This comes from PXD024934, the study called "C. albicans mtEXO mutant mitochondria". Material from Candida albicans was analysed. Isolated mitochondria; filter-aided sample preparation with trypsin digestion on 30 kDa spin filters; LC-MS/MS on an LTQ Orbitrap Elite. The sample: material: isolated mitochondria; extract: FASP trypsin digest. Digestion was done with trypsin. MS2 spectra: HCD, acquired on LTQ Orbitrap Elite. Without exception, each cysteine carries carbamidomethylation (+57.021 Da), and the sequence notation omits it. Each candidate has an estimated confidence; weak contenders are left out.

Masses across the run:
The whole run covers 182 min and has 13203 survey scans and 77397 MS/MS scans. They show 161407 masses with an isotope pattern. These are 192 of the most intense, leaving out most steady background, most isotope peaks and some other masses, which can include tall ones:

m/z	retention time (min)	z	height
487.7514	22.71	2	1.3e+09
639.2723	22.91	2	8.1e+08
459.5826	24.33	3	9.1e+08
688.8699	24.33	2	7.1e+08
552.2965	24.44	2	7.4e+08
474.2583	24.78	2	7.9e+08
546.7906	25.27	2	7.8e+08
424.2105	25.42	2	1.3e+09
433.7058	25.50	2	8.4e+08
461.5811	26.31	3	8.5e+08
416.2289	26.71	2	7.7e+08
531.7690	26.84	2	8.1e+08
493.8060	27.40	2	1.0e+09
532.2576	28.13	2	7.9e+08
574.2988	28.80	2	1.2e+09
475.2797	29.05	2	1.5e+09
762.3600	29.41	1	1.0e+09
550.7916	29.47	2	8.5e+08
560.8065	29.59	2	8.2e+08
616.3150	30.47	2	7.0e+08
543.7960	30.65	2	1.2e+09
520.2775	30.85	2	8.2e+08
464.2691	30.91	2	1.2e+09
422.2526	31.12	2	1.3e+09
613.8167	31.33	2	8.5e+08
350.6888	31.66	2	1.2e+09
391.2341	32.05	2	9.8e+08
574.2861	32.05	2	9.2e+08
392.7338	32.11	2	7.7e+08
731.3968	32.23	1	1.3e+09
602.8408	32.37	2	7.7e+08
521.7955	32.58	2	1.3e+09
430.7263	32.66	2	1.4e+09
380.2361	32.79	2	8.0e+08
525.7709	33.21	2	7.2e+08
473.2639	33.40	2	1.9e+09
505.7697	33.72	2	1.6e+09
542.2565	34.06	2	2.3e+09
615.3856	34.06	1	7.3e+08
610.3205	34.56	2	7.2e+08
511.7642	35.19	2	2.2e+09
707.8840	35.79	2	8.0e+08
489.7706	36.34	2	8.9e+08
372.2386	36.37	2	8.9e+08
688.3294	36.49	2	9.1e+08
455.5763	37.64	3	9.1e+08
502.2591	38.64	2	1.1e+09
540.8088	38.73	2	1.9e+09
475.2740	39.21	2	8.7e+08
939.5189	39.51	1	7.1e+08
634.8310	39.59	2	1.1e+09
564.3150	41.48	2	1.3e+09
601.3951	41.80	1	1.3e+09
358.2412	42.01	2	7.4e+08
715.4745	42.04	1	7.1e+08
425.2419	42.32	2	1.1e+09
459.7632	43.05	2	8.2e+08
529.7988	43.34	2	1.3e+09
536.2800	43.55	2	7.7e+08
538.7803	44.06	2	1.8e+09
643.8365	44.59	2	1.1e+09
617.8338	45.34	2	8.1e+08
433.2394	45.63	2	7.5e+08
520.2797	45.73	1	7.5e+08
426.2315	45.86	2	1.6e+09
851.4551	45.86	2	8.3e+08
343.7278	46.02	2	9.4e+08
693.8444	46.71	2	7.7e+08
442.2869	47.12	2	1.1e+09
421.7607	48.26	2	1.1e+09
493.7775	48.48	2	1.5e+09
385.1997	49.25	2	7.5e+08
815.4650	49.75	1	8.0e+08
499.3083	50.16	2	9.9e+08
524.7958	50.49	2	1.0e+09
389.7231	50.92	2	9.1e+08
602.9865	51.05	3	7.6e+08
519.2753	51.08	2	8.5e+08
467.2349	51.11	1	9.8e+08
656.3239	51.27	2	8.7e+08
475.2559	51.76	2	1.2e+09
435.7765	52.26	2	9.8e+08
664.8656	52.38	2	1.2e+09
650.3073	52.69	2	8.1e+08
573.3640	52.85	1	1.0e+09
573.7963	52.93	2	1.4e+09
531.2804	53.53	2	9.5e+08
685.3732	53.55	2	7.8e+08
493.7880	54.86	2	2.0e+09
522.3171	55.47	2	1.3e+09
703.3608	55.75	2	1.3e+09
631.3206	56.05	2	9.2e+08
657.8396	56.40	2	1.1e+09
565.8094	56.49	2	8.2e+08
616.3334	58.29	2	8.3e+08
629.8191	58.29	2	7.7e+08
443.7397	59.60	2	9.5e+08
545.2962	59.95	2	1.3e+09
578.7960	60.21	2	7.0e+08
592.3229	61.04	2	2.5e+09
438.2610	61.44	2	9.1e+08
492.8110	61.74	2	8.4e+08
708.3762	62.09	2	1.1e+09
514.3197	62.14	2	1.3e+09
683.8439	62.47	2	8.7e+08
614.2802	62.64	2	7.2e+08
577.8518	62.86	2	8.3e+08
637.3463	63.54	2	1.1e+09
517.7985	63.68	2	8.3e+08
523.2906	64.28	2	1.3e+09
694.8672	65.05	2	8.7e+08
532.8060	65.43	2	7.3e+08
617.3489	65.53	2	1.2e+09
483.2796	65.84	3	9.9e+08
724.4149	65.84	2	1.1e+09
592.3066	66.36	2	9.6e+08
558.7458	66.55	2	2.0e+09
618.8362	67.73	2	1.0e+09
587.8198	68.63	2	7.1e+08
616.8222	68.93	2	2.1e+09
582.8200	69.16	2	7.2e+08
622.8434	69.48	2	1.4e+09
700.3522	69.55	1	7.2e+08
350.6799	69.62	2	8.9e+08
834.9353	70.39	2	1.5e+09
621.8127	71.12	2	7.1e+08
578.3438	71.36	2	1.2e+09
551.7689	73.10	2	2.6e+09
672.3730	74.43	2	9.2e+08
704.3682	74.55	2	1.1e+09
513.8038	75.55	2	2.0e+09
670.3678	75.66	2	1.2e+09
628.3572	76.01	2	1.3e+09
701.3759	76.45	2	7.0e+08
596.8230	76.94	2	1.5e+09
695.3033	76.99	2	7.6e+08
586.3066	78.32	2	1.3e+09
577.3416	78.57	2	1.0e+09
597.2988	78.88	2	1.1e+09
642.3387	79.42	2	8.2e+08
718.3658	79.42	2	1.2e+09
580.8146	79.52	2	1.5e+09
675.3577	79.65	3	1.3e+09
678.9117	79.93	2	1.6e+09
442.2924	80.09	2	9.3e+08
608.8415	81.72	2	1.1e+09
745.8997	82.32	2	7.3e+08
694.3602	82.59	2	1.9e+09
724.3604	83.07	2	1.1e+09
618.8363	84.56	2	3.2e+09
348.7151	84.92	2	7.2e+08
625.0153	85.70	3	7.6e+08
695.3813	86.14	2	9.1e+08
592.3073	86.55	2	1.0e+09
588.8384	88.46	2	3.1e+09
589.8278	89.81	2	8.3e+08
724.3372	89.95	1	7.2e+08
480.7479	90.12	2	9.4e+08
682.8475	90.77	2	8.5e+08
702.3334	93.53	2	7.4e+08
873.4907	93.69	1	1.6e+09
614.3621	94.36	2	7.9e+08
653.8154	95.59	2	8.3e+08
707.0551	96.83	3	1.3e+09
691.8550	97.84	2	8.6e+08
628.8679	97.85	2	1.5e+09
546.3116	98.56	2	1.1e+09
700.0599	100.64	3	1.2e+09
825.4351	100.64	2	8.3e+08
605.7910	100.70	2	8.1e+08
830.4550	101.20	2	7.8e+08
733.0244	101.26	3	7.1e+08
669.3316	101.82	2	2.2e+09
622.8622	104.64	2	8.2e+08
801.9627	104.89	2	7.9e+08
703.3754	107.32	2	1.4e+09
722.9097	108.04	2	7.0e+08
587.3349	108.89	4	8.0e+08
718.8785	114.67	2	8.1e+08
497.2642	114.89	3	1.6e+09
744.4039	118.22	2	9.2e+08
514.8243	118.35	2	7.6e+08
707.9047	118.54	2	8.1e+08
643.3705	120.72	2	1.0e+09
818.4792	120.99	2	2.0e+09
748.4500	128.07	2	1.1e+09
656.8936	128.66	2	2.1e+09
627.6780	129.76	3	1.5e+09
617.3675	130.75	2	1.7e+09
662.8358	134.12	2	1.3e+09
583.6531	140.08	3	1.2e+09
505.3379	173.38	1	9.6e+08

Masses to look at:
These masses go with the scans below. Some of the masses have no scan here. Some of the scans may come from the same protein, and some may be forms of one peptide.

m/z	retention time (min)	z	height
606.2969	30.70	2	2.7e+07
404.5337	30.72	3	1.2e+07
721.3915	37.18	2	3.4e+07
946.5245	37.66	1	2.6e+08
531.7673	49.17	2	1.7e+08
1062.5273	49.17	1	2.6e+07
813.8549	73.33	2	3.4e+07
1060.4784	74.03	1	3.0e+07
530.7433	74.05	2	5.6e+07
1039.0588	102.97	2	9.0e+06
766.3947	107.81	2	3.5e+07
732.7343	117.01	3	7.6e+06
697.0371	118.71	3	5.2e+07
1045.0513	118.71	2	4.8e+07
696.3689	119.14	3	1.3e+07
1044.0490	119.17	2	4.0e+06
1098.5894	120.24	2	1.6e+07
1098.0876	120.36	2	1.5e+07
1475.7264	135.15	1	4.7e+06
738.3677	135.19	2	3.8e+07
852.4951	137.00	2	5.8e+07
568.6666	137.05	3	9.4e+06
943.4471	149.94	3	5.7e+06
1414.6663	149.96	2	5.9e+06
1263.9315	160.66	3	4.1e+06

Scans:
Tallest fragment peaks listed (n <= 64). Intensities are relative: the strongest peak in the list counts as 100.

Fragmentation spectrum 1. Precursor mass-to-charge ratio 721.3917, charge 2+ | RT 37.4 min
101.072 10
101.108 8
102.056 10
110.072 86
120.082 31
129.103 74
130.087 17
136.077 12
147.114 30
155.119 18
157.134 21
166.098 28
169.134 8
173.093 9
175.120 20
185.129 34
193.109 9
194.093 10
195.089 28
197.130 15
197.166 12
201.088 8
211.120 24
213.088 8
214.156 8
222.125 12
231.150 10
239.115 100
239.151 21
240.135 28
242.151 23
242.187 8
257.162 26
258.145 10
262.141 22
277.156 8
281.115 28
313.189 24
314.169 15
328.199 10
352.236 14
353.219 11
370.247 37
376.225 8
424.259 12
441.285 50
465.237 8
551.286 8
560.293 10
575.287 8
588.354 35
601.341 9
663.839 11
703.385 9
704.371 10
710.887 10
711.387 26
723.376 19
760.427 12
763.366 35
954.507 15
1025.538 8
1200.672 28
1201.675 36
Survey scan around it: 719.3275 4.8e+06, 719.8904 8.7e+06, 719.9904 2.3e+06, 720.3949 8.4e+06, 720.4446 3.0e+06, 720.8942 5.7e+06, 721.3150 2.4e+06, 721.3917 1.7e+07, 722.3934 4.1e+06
ID: IAETAGHTVANLDK at M+2 (high, 90%)
Source protein: Ribonucleoside-diphosphate reductase (RNR1, Q5A0N3)
Peaks accounted for:
147.114: y1
262.141: y2
760.427: y7
954.507: y9
1025.538: y10
663.839: y13²⁺
185.129: b2
314.169: b3
129.103: y1-H2O
130.087: y1-NH3
157.134: a2
101.108: Imm-K
102.056: Imm-E
110.072: Imm-H

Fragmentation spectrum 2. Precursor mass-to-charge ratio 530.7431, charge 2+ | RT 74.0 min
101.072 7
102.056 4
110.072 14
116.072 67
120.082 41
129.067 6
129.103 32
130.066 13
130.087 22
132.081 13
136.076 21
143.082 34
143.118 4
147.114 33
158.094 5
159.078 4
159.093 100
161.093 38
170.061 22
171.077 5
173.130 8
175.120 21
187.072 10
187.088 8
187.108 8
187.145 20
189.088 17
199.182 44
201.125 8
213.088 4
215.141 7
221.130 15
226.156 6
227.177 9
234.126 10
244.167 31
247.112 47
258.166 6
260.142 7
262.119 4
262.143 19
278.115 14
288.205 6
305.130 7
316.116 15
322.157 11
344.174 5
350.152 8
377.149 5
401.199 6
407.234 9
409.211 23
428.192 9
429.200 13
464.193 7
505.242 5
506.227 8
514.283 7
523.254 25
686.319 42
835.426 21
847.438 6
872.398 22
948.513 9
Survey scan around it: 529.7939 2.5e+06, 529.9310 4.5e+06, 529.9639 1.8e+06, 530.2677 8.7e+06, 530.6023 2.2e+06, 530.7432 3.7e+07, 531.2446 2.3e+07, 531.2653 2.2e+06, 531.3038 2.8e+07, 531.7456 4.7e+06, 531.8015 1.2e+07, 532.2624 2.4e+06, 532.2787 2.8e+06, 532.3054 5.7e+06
ID: STWYNFDK (very high, 99%)
Source protein: Ribonucleoside-diphosphate reductase (RNR1, Q5A0N3)
Peaks accounted for:
147.114: y1
262.143: y2
409.211: y3
523.254: y4
686.319: y5
872.398: y6
189.088: b2
129.103: y1-H2O
130.087: y1-NH3
505.242: y4-H2O
506.227: y4-NH3
428.192: y6-NH3²⁺
171.077: b2-H2O
161.093: a2
377.149: internal-NFD
464.193: internal-WYN
120.082: Imm-F
136.076: Imm-Y
159.093: Imm-W

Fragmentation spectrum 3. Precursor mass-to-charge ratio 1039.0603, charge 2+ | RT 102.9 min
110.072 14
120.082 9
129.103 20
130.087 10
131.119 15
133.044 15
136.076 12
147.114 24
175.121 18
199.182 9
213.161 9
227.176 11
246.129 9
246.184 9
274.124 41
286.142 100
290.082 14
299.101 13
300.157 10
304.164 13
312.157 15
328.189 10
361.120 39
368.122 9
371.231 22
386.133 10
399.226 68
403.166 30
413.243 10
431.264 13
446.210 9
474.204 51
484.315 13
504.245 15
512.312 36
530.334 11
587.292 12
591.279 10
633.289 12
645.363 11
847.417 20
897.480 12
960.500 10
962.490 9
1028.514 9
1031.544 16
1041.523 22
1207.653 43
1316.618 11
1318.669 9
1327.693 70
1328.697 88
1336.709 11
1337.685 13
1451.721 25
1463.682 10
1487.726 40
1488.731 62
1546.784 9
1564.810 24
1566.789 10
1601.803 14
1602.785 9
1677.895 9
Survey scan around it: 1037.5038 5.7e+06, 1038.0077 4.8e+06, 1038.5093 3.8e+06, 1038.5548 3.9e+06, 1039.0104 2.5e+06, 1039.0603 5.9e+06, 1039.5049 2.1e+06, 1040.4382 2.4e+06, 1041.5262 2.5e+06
ID: unidentified

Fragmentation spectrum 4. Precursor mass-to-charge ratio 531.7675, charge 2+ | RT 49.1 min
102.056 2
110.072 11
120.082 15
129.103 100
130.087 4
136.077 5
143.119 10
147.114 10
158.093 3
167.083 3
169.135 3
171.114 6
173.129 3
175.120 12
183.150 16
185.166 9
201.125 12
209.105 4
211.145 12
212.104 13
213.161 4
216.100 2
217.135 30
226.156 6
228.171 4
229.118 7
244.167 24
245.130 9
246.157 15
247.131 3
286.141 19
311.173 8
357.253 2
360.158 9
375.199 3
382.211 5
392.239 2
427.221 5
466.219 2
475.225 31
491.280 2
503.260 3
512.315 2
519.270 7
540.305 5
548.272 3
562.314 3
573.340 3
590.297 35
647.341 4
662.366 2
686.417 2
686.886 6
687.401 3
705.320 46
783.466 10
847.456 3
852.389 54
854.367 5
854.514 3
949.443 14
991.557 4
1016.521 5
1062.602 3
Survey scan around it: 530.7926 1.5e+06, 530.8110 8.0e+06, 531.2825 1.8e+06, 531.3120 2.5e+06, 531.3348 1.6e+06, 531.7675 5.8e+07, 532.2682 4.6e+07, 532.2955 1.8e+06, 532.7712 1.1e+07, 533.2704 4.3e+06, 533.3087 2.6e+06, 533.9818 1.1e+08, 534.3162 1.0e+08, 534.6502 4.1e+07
ID: LPFDSQEAR (very high, 99%)
Source protein: Ribonucleoside-diphosphate reductase (RNR1, Q5A0N3)
Peaks accounted for:
175.120: y1
246.157: y2
375.199: y3
503.260: y4
590.297: y5
705.320: y6
852.389: y7
949.443: y8
475.225: y8²⁺
211.145: b2
158.093: y1-NH3
466.219: y8-H2O²⁺
183.150: a2
360.158: internal-PFD
102.056: Imm-E
120.082: Imm-F

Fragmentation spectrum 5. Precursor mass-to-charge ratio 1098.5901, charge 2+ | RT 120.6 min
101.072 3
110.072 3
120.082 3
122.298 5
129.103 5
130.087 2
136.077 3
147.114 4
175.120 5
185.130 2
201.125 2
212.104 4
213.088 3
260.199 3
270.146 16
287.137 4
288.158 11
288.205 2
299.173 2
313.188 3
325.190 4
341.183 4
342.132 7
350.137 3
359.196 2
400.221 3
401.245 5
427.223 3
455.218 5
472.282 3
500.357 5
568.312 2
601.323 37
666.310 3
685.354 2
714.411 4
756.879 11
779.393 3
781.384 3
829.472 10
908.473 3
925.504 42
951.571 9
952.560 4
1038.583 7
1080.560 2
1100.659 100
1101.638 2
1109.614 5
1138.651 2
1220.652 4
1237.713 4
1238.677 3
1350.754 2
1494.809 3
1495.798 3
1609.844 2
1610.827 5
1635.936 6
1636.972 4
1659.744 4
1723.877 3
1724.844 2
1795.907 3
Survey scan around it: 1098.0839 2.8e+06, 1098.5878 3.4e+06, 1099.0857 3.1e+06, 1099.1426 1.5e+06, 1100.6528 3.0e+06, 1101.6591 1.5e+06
ID: SSIIANN(deam)GSIQALPNIPDEIK at M+1 (moderate, 80%); or SSIIANNGSIQ(deam)ALPNIPDEIK at M+1 (very low, 10%)
Source protein: Ribonucleoside-diphosphate reductase (RNR1, Q5A0N3)
Peaks accounted for (first sequence):
147.114: y1
260.199: y2
601.323: y5
714.411: y6
925.504: y8
1038.583: y9
1109.614: y10
1350.754: y12
1494.809: y14
1609.844: y15
1723.877: y16
288.158: b3
401.245: b4
472.282: b5
129.103: y1-H2O
130.087: y1-NH3
908.473: y8-NH3
1220.652: y11-NH3
270.146: b3-H2O
568.312: b6-H2O
299.173: internal-IAN
313.188: internal-IQA
325.190: internal-LPN
342.132: internal-PDE
400.221: internal-SIQA
455.218: internal-IPDE
666.310: internal-PNIPDE
101.072: Imm-Q

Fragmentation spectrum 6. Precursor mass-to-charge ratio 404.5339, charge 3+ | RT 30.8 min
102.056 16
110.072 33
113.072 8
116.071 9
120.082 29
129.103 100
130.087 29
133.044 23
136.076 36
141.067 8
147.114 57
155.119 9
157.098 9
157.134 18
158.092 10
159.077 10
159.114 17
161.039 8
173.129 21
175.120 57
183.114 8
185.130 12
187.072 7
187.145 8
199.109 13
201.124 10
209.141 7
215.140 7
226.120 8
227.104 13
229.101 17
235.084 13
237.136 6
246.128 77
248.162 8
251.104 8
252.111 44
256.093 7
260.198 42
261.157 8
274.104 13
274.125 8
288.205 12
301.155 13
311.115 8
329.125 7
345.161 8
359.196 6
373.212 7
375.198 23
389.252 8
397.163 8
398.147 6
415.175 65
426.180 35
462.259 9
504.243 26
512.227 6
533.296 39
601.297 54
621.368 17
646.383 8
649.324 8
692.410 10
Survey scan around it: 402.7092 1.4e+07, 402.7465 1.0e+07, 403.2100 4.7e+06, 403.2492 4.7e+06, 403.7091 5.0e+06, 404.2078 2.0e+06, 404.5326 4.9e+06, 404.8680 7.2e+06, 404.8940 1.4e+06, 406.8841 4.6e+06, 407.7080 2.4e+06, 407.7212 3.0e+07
ID: NHYPVPEAER (very high, 99%)
Source protein: Ribonucleoside-diphosphate reductase (RNR1, Q5A0N3)
Peaks accounted for:
175.120: y1
375.198: y3
504.243: y4
601.297: y5
301.155: y5²⁺
252.111: b2
415.175: b3
512.227: b4
158.092: y1-NH3
235.084: b2-NH3
397.163: b3-H2O
398.147: b3-NH3
102.056: Imm-E
110.072: Imm-H
136.076: Imm-Y
Probable second peptide in the scan: CLASDIK/2 at m/z 403.71, with y1 147.114, y2 260.198, b2 274.125, b3 345.161, y4 462.259, y5 533.296, y6 646.383

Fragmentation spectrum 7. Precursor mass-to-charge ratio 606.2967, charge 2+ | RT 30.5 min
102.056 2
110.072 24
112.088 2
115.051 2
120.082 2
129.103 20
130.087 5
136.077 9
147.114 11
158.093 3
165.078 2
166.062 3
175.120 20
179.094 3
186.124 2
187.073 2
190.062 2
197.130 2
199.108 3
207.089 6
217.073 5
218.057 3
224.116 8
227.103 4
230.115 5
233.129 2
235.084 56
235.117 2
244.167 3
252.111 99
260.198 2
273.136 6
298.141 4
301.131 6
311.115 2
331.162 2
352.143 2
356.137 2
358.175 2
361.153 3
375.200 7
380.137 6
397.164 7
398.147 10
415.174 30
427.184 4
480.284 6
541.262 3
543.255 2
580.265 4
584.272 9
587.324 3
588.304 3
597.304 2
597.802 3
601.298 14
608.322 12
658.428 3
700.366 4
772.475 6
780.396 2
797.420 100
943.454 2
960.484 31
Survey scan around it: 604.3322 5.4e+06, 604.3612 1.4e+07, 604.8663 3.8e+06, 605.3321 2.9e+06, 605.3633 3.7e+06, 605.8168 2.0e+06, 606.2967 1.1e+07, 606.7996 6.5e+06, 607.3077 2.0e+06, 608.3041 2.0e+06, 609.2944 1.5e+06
Same neutral mass as scan 6, at another charge and at about the same time. Recurring here: scan 6's b2, b3, y1, y3 and y5.
ID: NHYPVPEAER (very high, 99%)
Source protein: Ribonucleoside-diphosphate reductase (RNR1, Q5A0N3)
Peaks accounted for:
175.120: y1
375.200: y3
601.298: y5
700.366: y6
797.420: y7
960.484: y8
252.111: b2
415.174: b3
158.093: y1-NH3
358.175: y3-NH3
584.272: y5-NH3
780.396: y7-NH3
943.454: y8-NH3
235.084: b2-NH3
397.164: b3-H2O
398.147: b3-NH3
224.116: a2
197.130: internal-PV
199.108: internal-PE-CO
227.103: internal-PE
273.136: internal-HY-CO
298.141: internal-PEA
301.131: internal-HY
427.184: internal-PEAE
102.056: Imm-E
110.072: Imm-H
112.088: Imm-R-NH3
136.077: Imm-Y

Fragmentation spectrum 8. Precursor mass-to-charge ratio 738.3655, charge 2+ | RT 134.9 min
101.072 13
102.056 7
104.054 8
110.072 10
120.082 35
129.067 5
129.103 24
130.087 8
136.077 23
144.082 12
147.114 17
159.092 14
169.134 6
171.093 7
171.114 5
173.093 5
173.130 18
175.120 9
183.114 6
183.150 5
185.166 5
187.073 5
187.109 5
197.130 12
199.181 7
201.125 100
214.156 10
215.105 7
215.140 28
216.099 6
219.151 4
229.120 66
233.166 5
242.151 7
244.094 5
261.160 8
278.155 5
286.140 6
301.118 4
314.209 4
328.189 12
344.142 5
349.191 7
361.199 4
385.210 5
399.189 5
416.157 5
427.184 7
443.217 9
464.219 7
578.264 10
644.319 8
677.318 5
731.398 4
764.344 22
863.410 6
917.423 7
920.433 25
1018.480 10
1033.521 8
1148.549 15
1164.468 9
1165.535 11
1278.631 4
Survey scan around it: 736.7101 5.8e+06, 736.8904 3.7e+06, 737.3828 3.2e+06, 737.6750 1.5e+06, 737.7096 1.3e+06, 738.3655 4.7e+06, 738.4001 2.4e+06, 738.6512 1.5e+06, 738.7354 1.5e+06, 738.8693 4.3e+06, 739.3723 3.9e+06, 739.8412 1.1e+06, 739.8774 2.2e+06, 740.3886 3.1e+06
ID: DLVDLGVWNDAMK (very high, 99%)
Source protein: Ribonucleoside-diphosphate reductase (RNR1, Q5A0N3)
Peaks accounted for:
147.114: y1
278.155: y2
349.191: y3
464.219: y4
578.264: y5
764.344: y6
863.410: y7
920.433: y8
1033.521: y9
1148.549: y10
229.120: b2
328.189: b3
443.217: b4
129.103: y1-H2O
130.087: y1-NH3
201.125: a2
171.114: internal-LG
187.073: internal-DA
187.109: internal-VD-CO
215.105: internal-VD
286.140: internal-DLG
301.118: internal-NDA
385.210: internal-VDLG
416.157: internal-WND
104.054: Imm-M
159.092: Imm-W

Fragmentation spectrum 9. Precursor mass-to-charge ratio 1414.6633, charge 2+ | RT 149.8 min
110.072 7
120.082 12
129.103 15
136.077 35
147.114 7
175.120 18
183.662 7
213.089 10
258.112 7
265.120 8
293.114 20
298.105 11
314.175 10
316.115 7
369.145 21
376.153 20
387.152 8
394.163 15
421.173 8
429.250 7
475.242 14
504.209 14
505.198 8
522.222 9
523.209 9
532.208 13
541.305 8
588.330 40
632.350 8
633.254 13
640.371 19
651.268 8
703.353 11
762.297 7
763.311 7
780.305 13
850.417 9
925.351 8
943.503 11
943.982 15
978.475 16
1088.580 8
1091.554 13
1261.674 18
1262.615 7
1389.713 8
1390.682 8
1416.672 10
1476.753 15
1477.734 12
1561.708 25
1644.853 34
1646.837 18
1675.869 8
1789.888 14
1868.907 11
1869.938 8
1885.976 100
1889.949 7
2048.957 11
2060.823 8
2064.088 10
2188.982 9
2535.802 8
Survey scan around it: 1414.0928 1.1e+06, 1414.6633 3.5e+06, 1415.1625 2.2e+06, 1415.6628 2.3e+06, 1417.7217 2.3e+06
ID: EEGAYETYPGSPASQGLLQFDLWNR (very high, 98%)
Source protein: Ribonucleoside-diphosphate reductase (RNR1, Q5A0N3)
Peaks accounted for:
175.120: y1
475.242: y3
588.330: y4
703.353: y5
850.417: y6
978.475: y7
1091.554: y8
1261.674: y10
1389.713: y11
1476.753: y12
1644.853: y14
1885.976: y17
316.115: b3
387.152: b4
780.305: b7
1868.907: y17-NH3
298.105: b3-H2O
369.145: b4-H2O
532.208: b5-H2O
762.297: b7-H2O
925.351: b8-H2O
265.120: internal-TY
293.114: internal-YE
376.153: internal-YET-H2O
394.163: internal-YET
421.173: internal-EGAY
120.082: Imm-F
136.077: Imm-Y

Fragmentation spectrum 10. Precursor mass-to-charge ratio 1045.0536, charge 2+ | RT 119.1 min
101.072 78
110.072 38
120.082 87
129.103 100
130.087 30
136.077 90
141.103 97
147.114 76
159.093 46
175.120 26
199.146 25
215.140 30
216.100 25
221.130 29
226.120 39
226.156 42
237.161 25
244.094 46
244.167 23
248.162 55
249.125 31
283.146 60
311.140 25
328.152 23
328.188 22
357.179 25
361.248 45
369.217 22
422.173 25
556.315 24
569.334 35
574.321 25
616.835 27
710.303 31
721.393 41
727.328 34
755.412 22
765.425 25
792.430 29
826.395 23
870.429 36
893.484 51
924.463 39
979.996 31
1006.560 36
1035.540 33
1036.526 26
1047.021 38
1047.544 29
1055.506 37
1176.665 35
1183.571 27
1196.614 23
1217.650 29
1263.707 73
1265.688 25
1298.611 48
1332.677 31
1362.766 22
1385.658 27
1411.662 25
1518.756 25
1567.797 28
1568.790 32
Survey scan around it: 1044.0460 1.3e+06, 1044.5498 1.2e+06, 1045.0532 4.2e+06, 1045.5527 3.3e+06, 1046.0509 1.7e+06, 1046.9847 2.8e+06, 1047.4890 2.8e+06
ID: KPTELWDWDTLKQDLAK at M+2 (very high, 99%)
Source protein: Ribonucleoside-diphosphate reductase (RNR1, Q5A0N3)
Peaks accounted for:
147.114: y1
574.321: y5
1217.650: y10
1332.677: y11
1518.756: y12
979.996: y16²⁺
226.156: b2
569.334: b5
755.412: b6
870.429: b7
1385.658: b11
129.103: y1-H2O
130.087: y1-NH3
556.315: y5-H2O
1035.540: parent-NH3²⁺
328.152: internal-PTE
357.179: internal-QDL
101.072: Imm-Q
159.093: Imm-W

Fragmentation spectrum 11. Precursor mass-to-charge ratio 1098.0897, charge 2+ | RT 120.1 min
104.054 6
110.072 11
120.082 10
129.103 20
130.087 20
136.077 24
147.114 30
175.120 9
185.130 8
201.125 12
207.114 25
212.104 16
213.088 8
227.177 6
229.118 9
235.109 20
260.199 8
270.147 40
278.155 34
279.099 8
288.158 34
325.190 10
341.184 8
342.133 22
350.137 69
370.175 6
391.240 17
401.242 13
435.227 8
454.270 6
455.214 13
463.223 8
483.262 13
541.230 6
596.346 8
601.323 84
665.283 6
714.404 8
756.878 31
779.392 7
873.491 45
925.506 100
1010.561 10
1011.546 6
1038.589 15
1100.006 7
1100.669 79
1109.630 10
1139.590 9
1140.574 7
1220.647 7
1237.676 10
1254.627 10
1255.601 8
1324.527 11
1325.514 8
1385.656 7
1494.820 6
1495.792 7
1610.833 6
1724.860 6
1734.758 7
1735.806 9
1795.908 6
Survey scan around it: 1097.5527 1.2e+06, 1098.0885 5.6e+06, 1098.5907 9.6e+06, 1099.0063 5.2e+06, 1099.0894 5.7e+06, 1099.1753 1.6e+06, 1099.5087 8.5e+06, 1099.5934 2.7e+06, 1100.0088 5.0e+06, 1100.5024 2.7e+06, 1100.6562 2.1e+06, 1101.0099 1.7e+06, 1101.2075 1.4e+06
ID: SSIIANN(deam)GSIQALPNIPDEIK (moderate, 80%); or SSIIAN(deam)NGSIQALPNIPDEIK (very low, 15%)
Localization is not certain.
Source protein: Ribonucleoside-diphosphate reductase (RNR1, Q5A0N3)
Peaks accounted for (first sequence):
147.114: y1
260.199: y2
601.323: y5
714.404: y6
925.506: y8
1038.589: y9
1109.630: y10
1494.820: y14
288.158: b3
401.242: b4
129.103: y1-H2O
130.087: y1-NH3
270.147: b3-H2O
454.270: b5-H2O
325.190: internal-LPN
342.133: internal-PDE
455.214: internal-IPDE

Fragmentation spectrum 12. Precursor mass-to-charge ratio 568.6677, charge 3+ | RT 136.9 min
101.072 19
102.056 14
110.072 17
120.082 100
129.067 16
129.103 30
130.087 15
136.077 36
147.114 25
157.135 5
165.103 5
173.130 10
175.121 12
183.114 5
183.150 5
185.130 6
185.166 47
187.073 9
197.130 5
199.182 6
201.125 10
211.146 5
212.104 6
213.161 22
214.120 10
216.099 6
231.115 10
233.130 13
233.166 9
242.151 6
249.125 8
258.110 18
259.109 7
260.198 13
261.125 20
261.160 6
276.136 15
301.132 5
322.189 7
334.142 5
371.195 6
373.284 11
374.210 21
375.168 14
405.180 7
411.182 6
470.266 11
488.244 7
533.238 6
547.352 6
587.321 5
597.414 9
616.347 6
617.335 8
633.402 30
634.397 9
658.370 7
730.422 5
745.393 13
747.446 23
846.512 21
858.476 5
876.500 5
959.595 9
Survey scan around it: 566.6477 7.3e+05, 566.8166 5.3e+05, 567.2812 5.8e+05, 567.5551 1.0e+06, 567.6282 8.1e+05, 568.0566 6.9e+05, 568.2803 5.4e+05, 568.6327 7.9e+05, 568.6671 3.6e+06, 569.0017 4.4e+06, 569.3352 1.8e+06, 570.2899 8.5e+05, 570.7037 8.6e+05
ID: VLAGEFQIVNPYLLK (very high, 99%)
Source protein: Ribonucleoside-diphosphate reductase (RNR1, Q5A0N3)
Peaks accounted for:
147.114: y1
260.198: y2
373.284: y3
633.402: y5
747.446: y6
846.512: y7
959.595: y8
213.161: b2
470.266: b5
617.335: b6
745.393: b7
858.476: b8
129.103: y1-H2O
130.087: y1-NH3
730.422: y6-NH3
185.166: a2
129.067: internal-AG
157.135: internal-LA-CO
185.130: internal-LA
187.073: internal-GE
212.104: internal-NP
214.120: internal-VN
233.130: internal-PY-CO
242.151: internal-QI
258.110: internal-AGE
261.125: internal-PY
276.136: internal-FQ
334.142: internal-GEF
371.195: internal-LAGE
374.210: internal-PYL
375.168: internal-NPY
405.180: internal-EFQ
101.072: Imm-Q
102.056: Imm-E
120.082: Imm-F
136.077: Imm-Y

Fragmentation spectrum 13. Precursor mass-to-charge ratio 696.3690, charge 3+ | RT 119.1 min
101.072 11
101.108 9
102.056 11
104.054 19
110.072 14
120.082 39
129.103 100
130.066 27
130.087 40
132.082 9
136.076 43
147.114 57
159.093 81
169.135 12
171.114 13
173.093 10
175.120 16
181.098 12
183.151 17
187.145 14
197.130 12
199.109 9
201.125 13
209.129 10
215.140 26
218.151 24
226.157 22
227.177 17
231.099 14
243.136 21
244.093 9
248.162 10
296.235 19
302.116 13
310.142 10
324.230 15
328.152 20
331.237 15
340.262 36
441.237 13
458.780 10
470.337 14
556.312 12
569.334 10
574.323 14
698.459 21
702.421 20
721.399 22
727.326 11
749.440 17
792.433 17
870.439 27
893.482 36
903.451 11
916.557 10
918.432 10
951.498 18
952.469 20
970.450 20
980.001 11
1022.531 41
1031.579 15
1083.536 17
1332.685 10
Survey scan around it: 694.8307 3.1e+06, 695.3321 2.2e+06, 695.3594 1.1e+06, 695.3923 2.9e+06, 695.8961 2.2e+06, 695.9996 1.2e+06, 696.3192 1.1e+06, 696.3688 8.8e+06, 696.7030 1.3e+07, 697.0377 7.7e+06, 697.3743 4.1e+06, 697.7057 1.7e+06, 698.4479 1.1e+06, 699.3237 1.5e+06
ID: KPTELWDWDTLKQDLAK (very high, 99%)
Source protein: Ribonucleoside-diphosphate reductase (RNR1, Q5A0N3)
Peaks accounted for:
147.114: y1
218.151: y2
331.237: y3
574.323: y5
702.421: y6
916.557: y8
458.780: y8²⁺
1031.579: y9
1332.685: y11
980.001: y16²⁺
226.157: b2
569.334: b5
870.439: b7
129.103: y1-H2O
130.087: y1-NH3
201.125: y2-NH3
556.312: y5-H2O
209.129: b2-NH3
101.108: a1
310.142: internal-PTE-H2O
328.152: internal-PTE
441.237: internal-PTEL
101.072: Imm-Q
102.056: Imm-E
159.093: Imm-W

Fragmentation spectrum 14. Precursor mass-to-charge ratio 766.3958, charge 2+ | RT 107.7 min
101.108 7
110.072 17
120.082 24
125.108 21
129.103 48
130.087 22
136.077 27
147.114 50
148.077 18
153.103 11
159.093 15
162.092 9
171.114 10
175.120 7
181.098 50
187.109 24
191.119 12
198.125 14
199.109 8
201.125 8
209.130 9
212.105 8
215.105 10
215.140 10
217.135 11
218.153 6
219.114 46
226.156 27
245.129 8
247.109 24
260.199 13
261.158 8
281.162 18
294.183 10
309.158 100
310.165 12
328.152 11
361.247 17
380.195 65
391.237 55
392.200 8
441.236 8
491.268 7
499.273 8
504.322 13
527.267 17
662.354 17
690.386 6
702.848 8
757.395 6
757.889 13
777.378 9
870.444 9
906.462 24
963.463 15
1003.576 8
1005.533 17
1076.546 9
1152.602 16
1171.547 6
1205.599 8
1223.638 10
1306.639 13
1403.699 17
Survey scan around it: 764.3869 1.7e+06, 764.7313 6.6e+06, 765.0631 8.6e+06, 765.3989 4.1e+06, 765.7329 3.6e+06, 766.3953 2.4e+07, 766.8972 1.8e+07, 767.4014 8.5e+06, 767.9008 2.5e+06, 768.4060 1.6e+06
Compared with scan 13, the neutral mass is about 555.31 Da lighter. Recurring here: scan 13's b2, b7 and y1. Moved by the same mass: that scan's y8 to 361.247 (y3 here), y11 to 777.378 (y6 here).
ID: KPTELWDWDTLK (very high, 99%)
Source protein: Ribonucleoside-diphosphate reductase (RNR1, Q5A0N3)
Peaks accounted for:
147.114: y1
260.199: y2
361.247: y3
662.354: y5
777.378: y6
963.463: y7
1076.546: y8
1205.599: y9
1306.639: y10
1403.699: y11
226.156: b2
870.444: b7
1171.547: b9
129.103: y1-H2O
130.087: y1-NH3
209.130: b2-NH3
101.108: a1
757.395: parent-H2O²⁺
757.889: parent-NH3²⁺
328.152: internal-PTE
441.236: internal-PTEL
159.093: Imm-W

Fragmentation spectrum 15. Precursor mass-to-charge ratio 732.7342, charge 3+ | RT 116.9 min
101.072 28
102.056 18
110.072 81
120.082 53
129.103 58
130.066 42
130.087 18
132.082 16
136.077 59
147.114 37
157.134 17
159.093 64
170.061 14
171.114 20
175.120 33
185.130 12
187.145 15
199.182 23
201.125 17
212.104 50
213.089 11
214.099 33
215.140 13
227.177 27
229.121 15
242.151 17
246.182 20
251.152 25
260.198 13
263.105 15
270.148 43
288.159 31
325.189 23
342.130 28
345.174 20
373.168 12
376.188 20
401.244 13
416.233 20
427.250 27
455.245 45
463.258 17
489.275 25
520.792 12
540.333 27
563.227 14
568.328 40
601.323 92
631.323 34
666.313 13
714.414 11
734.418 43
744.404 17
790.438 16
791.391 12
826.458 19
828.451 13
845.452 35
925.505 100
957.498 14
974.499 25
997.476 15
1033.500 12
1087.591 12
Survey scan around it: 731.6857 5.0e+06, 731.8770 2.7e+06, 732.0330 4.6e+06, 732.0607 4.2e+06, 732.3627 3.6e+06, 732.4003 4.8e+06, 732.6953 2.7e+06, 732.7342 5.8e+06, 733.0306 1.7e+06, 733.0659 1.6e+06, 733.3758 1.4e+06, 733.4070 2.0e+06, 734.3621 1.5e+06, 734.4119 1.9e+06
ID: SSIIANNGSIQALPNIPDEIK at M+2 (high, 85%)
Source protein: Ribonucleoside-diphosphate reductase (RNR1, Q5A0N3)
Peaks accounted for:
147.114: y1
260.198: y2
601.323: y5
714.414: y6
828.451: y7
925.505: y8
463.258: y8²⁺
288.159: b3
401.244: b4
957.498: b10
129.103: y1-H2O
130.087: y1-NH3
270.148: b3-H2O
325.189: internal-LPN
342.130: internal-PDE
666.313: internal-PNIPDE
101.072: Imm-Q
102.056: Imm-E

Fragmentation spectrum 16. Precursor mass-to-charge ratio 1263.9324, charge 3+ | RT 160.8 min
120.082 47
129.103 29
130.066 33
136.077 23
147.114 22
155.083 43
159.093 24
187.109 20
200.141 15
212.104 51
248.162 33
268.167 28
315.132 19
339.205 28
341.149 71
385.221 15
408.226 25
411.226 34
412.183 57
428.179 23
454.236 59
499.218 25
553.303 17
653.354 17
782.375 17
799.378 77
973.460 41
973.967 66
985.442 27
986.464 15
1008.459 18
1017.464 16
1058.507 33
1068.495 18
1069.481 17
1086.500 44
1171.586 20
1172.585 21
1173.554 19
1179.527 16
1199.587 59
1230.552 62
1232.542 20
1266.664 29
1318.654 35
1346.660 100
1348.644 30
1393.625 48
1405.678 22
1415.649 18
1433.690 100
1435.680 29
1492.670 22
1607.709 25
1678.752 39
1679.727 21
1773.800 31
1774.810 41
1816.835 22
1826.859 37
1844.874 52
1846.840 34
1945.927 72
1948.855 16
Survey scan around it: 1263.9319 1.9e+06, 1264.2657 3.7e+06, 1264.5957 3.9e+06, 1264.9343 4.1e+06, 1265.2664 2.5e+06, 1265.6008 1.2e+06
ID: RVEQNGDWTLFSPNEAPGLADVYGDEFEELYTK (very high, 99%)
Source protein: Ribonucleoside-diphosphate reductase (RNR1, Q5A0N3)
Peaks accounted for:
147.114: y1
248.162: y2
411.226: y3
653.354: y5
1058.507: y8
1173.554: y9
1230.552: y10
1393.625: y11
1492.670: y12
1607.709: y13
1678.752: y14
1945.927: y17
973.460: y17²⁺
385.221: b3
799.378: b7
985.442: b8
1086.500: b9
1199.587: b10
1346.660: b11
1433.690: b12
1773.800: b15
1844.874: b16
129.103: y1-H2O
1774.810: y15-NH3
1068.495: b9-H2O
1069.481: b9-NH3
1826.859: b16-H2O
1171.586: a10
1318.654: a11
155.083: internal-PG
212.104: internal-PN
268.167: internal-PGL
315.132: internal-NEA
339.205: internal-APGL
341.149: internal-PNE
412.183: internal-PNEA
428.179: internal-SPNE
553.303: internal-PGLADV
120.082: Imm-F
136.077: Imm-Y
159.093: Imm-W
973.967: y17²⁺ iso1
1172.585: a10 iso1

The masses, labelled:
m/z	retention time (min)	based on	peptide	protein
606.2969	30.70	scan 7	NHYPVPEAER	RNR1
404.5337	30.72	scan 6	NHYPVPEAER	RNR1
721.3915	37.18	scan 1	IAETAGHTVANLDK at M+2	RNR1
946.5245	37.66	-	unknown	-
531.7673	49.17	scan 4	LPFDSQEAR	RNR1
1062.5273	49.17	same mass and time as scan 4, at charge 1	LPFDSQEAR	RNR1
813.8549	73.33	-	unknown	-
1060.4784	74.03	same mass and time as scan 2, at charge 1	STWYNFDK	RNR1
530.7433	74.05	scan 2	STWYNFDK	RNR1
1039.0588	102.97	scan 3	unknown	-
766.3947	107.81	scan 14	KPTELWDWDTLK	RNR1
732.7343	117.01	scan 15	SSIIANNGSIQALPNIPDEIK at M+2	RNR1
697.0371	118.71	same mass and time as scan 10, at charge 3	KPTELWDWDTLKQDLAK at M+2	RNR1
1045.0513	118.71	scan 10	KPTELWDWDTLKQDLAK at M+2	RNR1
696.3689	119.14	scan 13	KPTELWDWDTLKQDLAK	RNR1
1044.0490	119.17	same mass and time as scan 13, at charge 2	KPTELWDWDTLKQDLAK	RNR1
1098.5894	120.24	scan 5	SSIIANN(deam)GSIQALPNIPDEIK at M+1 (uncertain)	RNR1
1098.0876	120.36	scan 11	SSIIANN(deam)GSIQALPNIPDEIK (site uncertain)	RNR1
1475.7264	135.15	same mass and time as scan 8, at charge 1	DLVDLGVWNDAMK	RNR1
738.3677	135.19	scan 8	DLVDLGVWNDAMK	RNR1
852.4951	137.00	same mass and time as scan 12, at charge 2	VLAGEFQIVNPYLLK	RNR1
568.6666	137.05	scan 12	VLAGEFQIVNPYLLK	RNR1
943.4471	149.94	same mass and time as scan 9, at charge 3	EEGAYETYPGSPASQGLLQFDLWNR	RNR1
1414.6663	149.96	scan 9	EEGAYETYPGSPASQGLLQFDLWNR	RNR1
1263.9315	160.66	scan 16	RVEQNGDWTLFSPNEAPGLADVYGDEFEELYTK	RNR1

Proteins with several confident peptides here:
- Scans 1, 2, 4, 5, 6, 7, 8, 9, 10, 11, 12, 13, 14, 15 and 16: 11 peptides of Ribonucleoside-diphosphate reductase (RNR1, Q5A0N3). These scans cover residues 341-373, 461-468, 487-496, 520-528, 552-593, 632-680 and 759-772 of its 854 residues.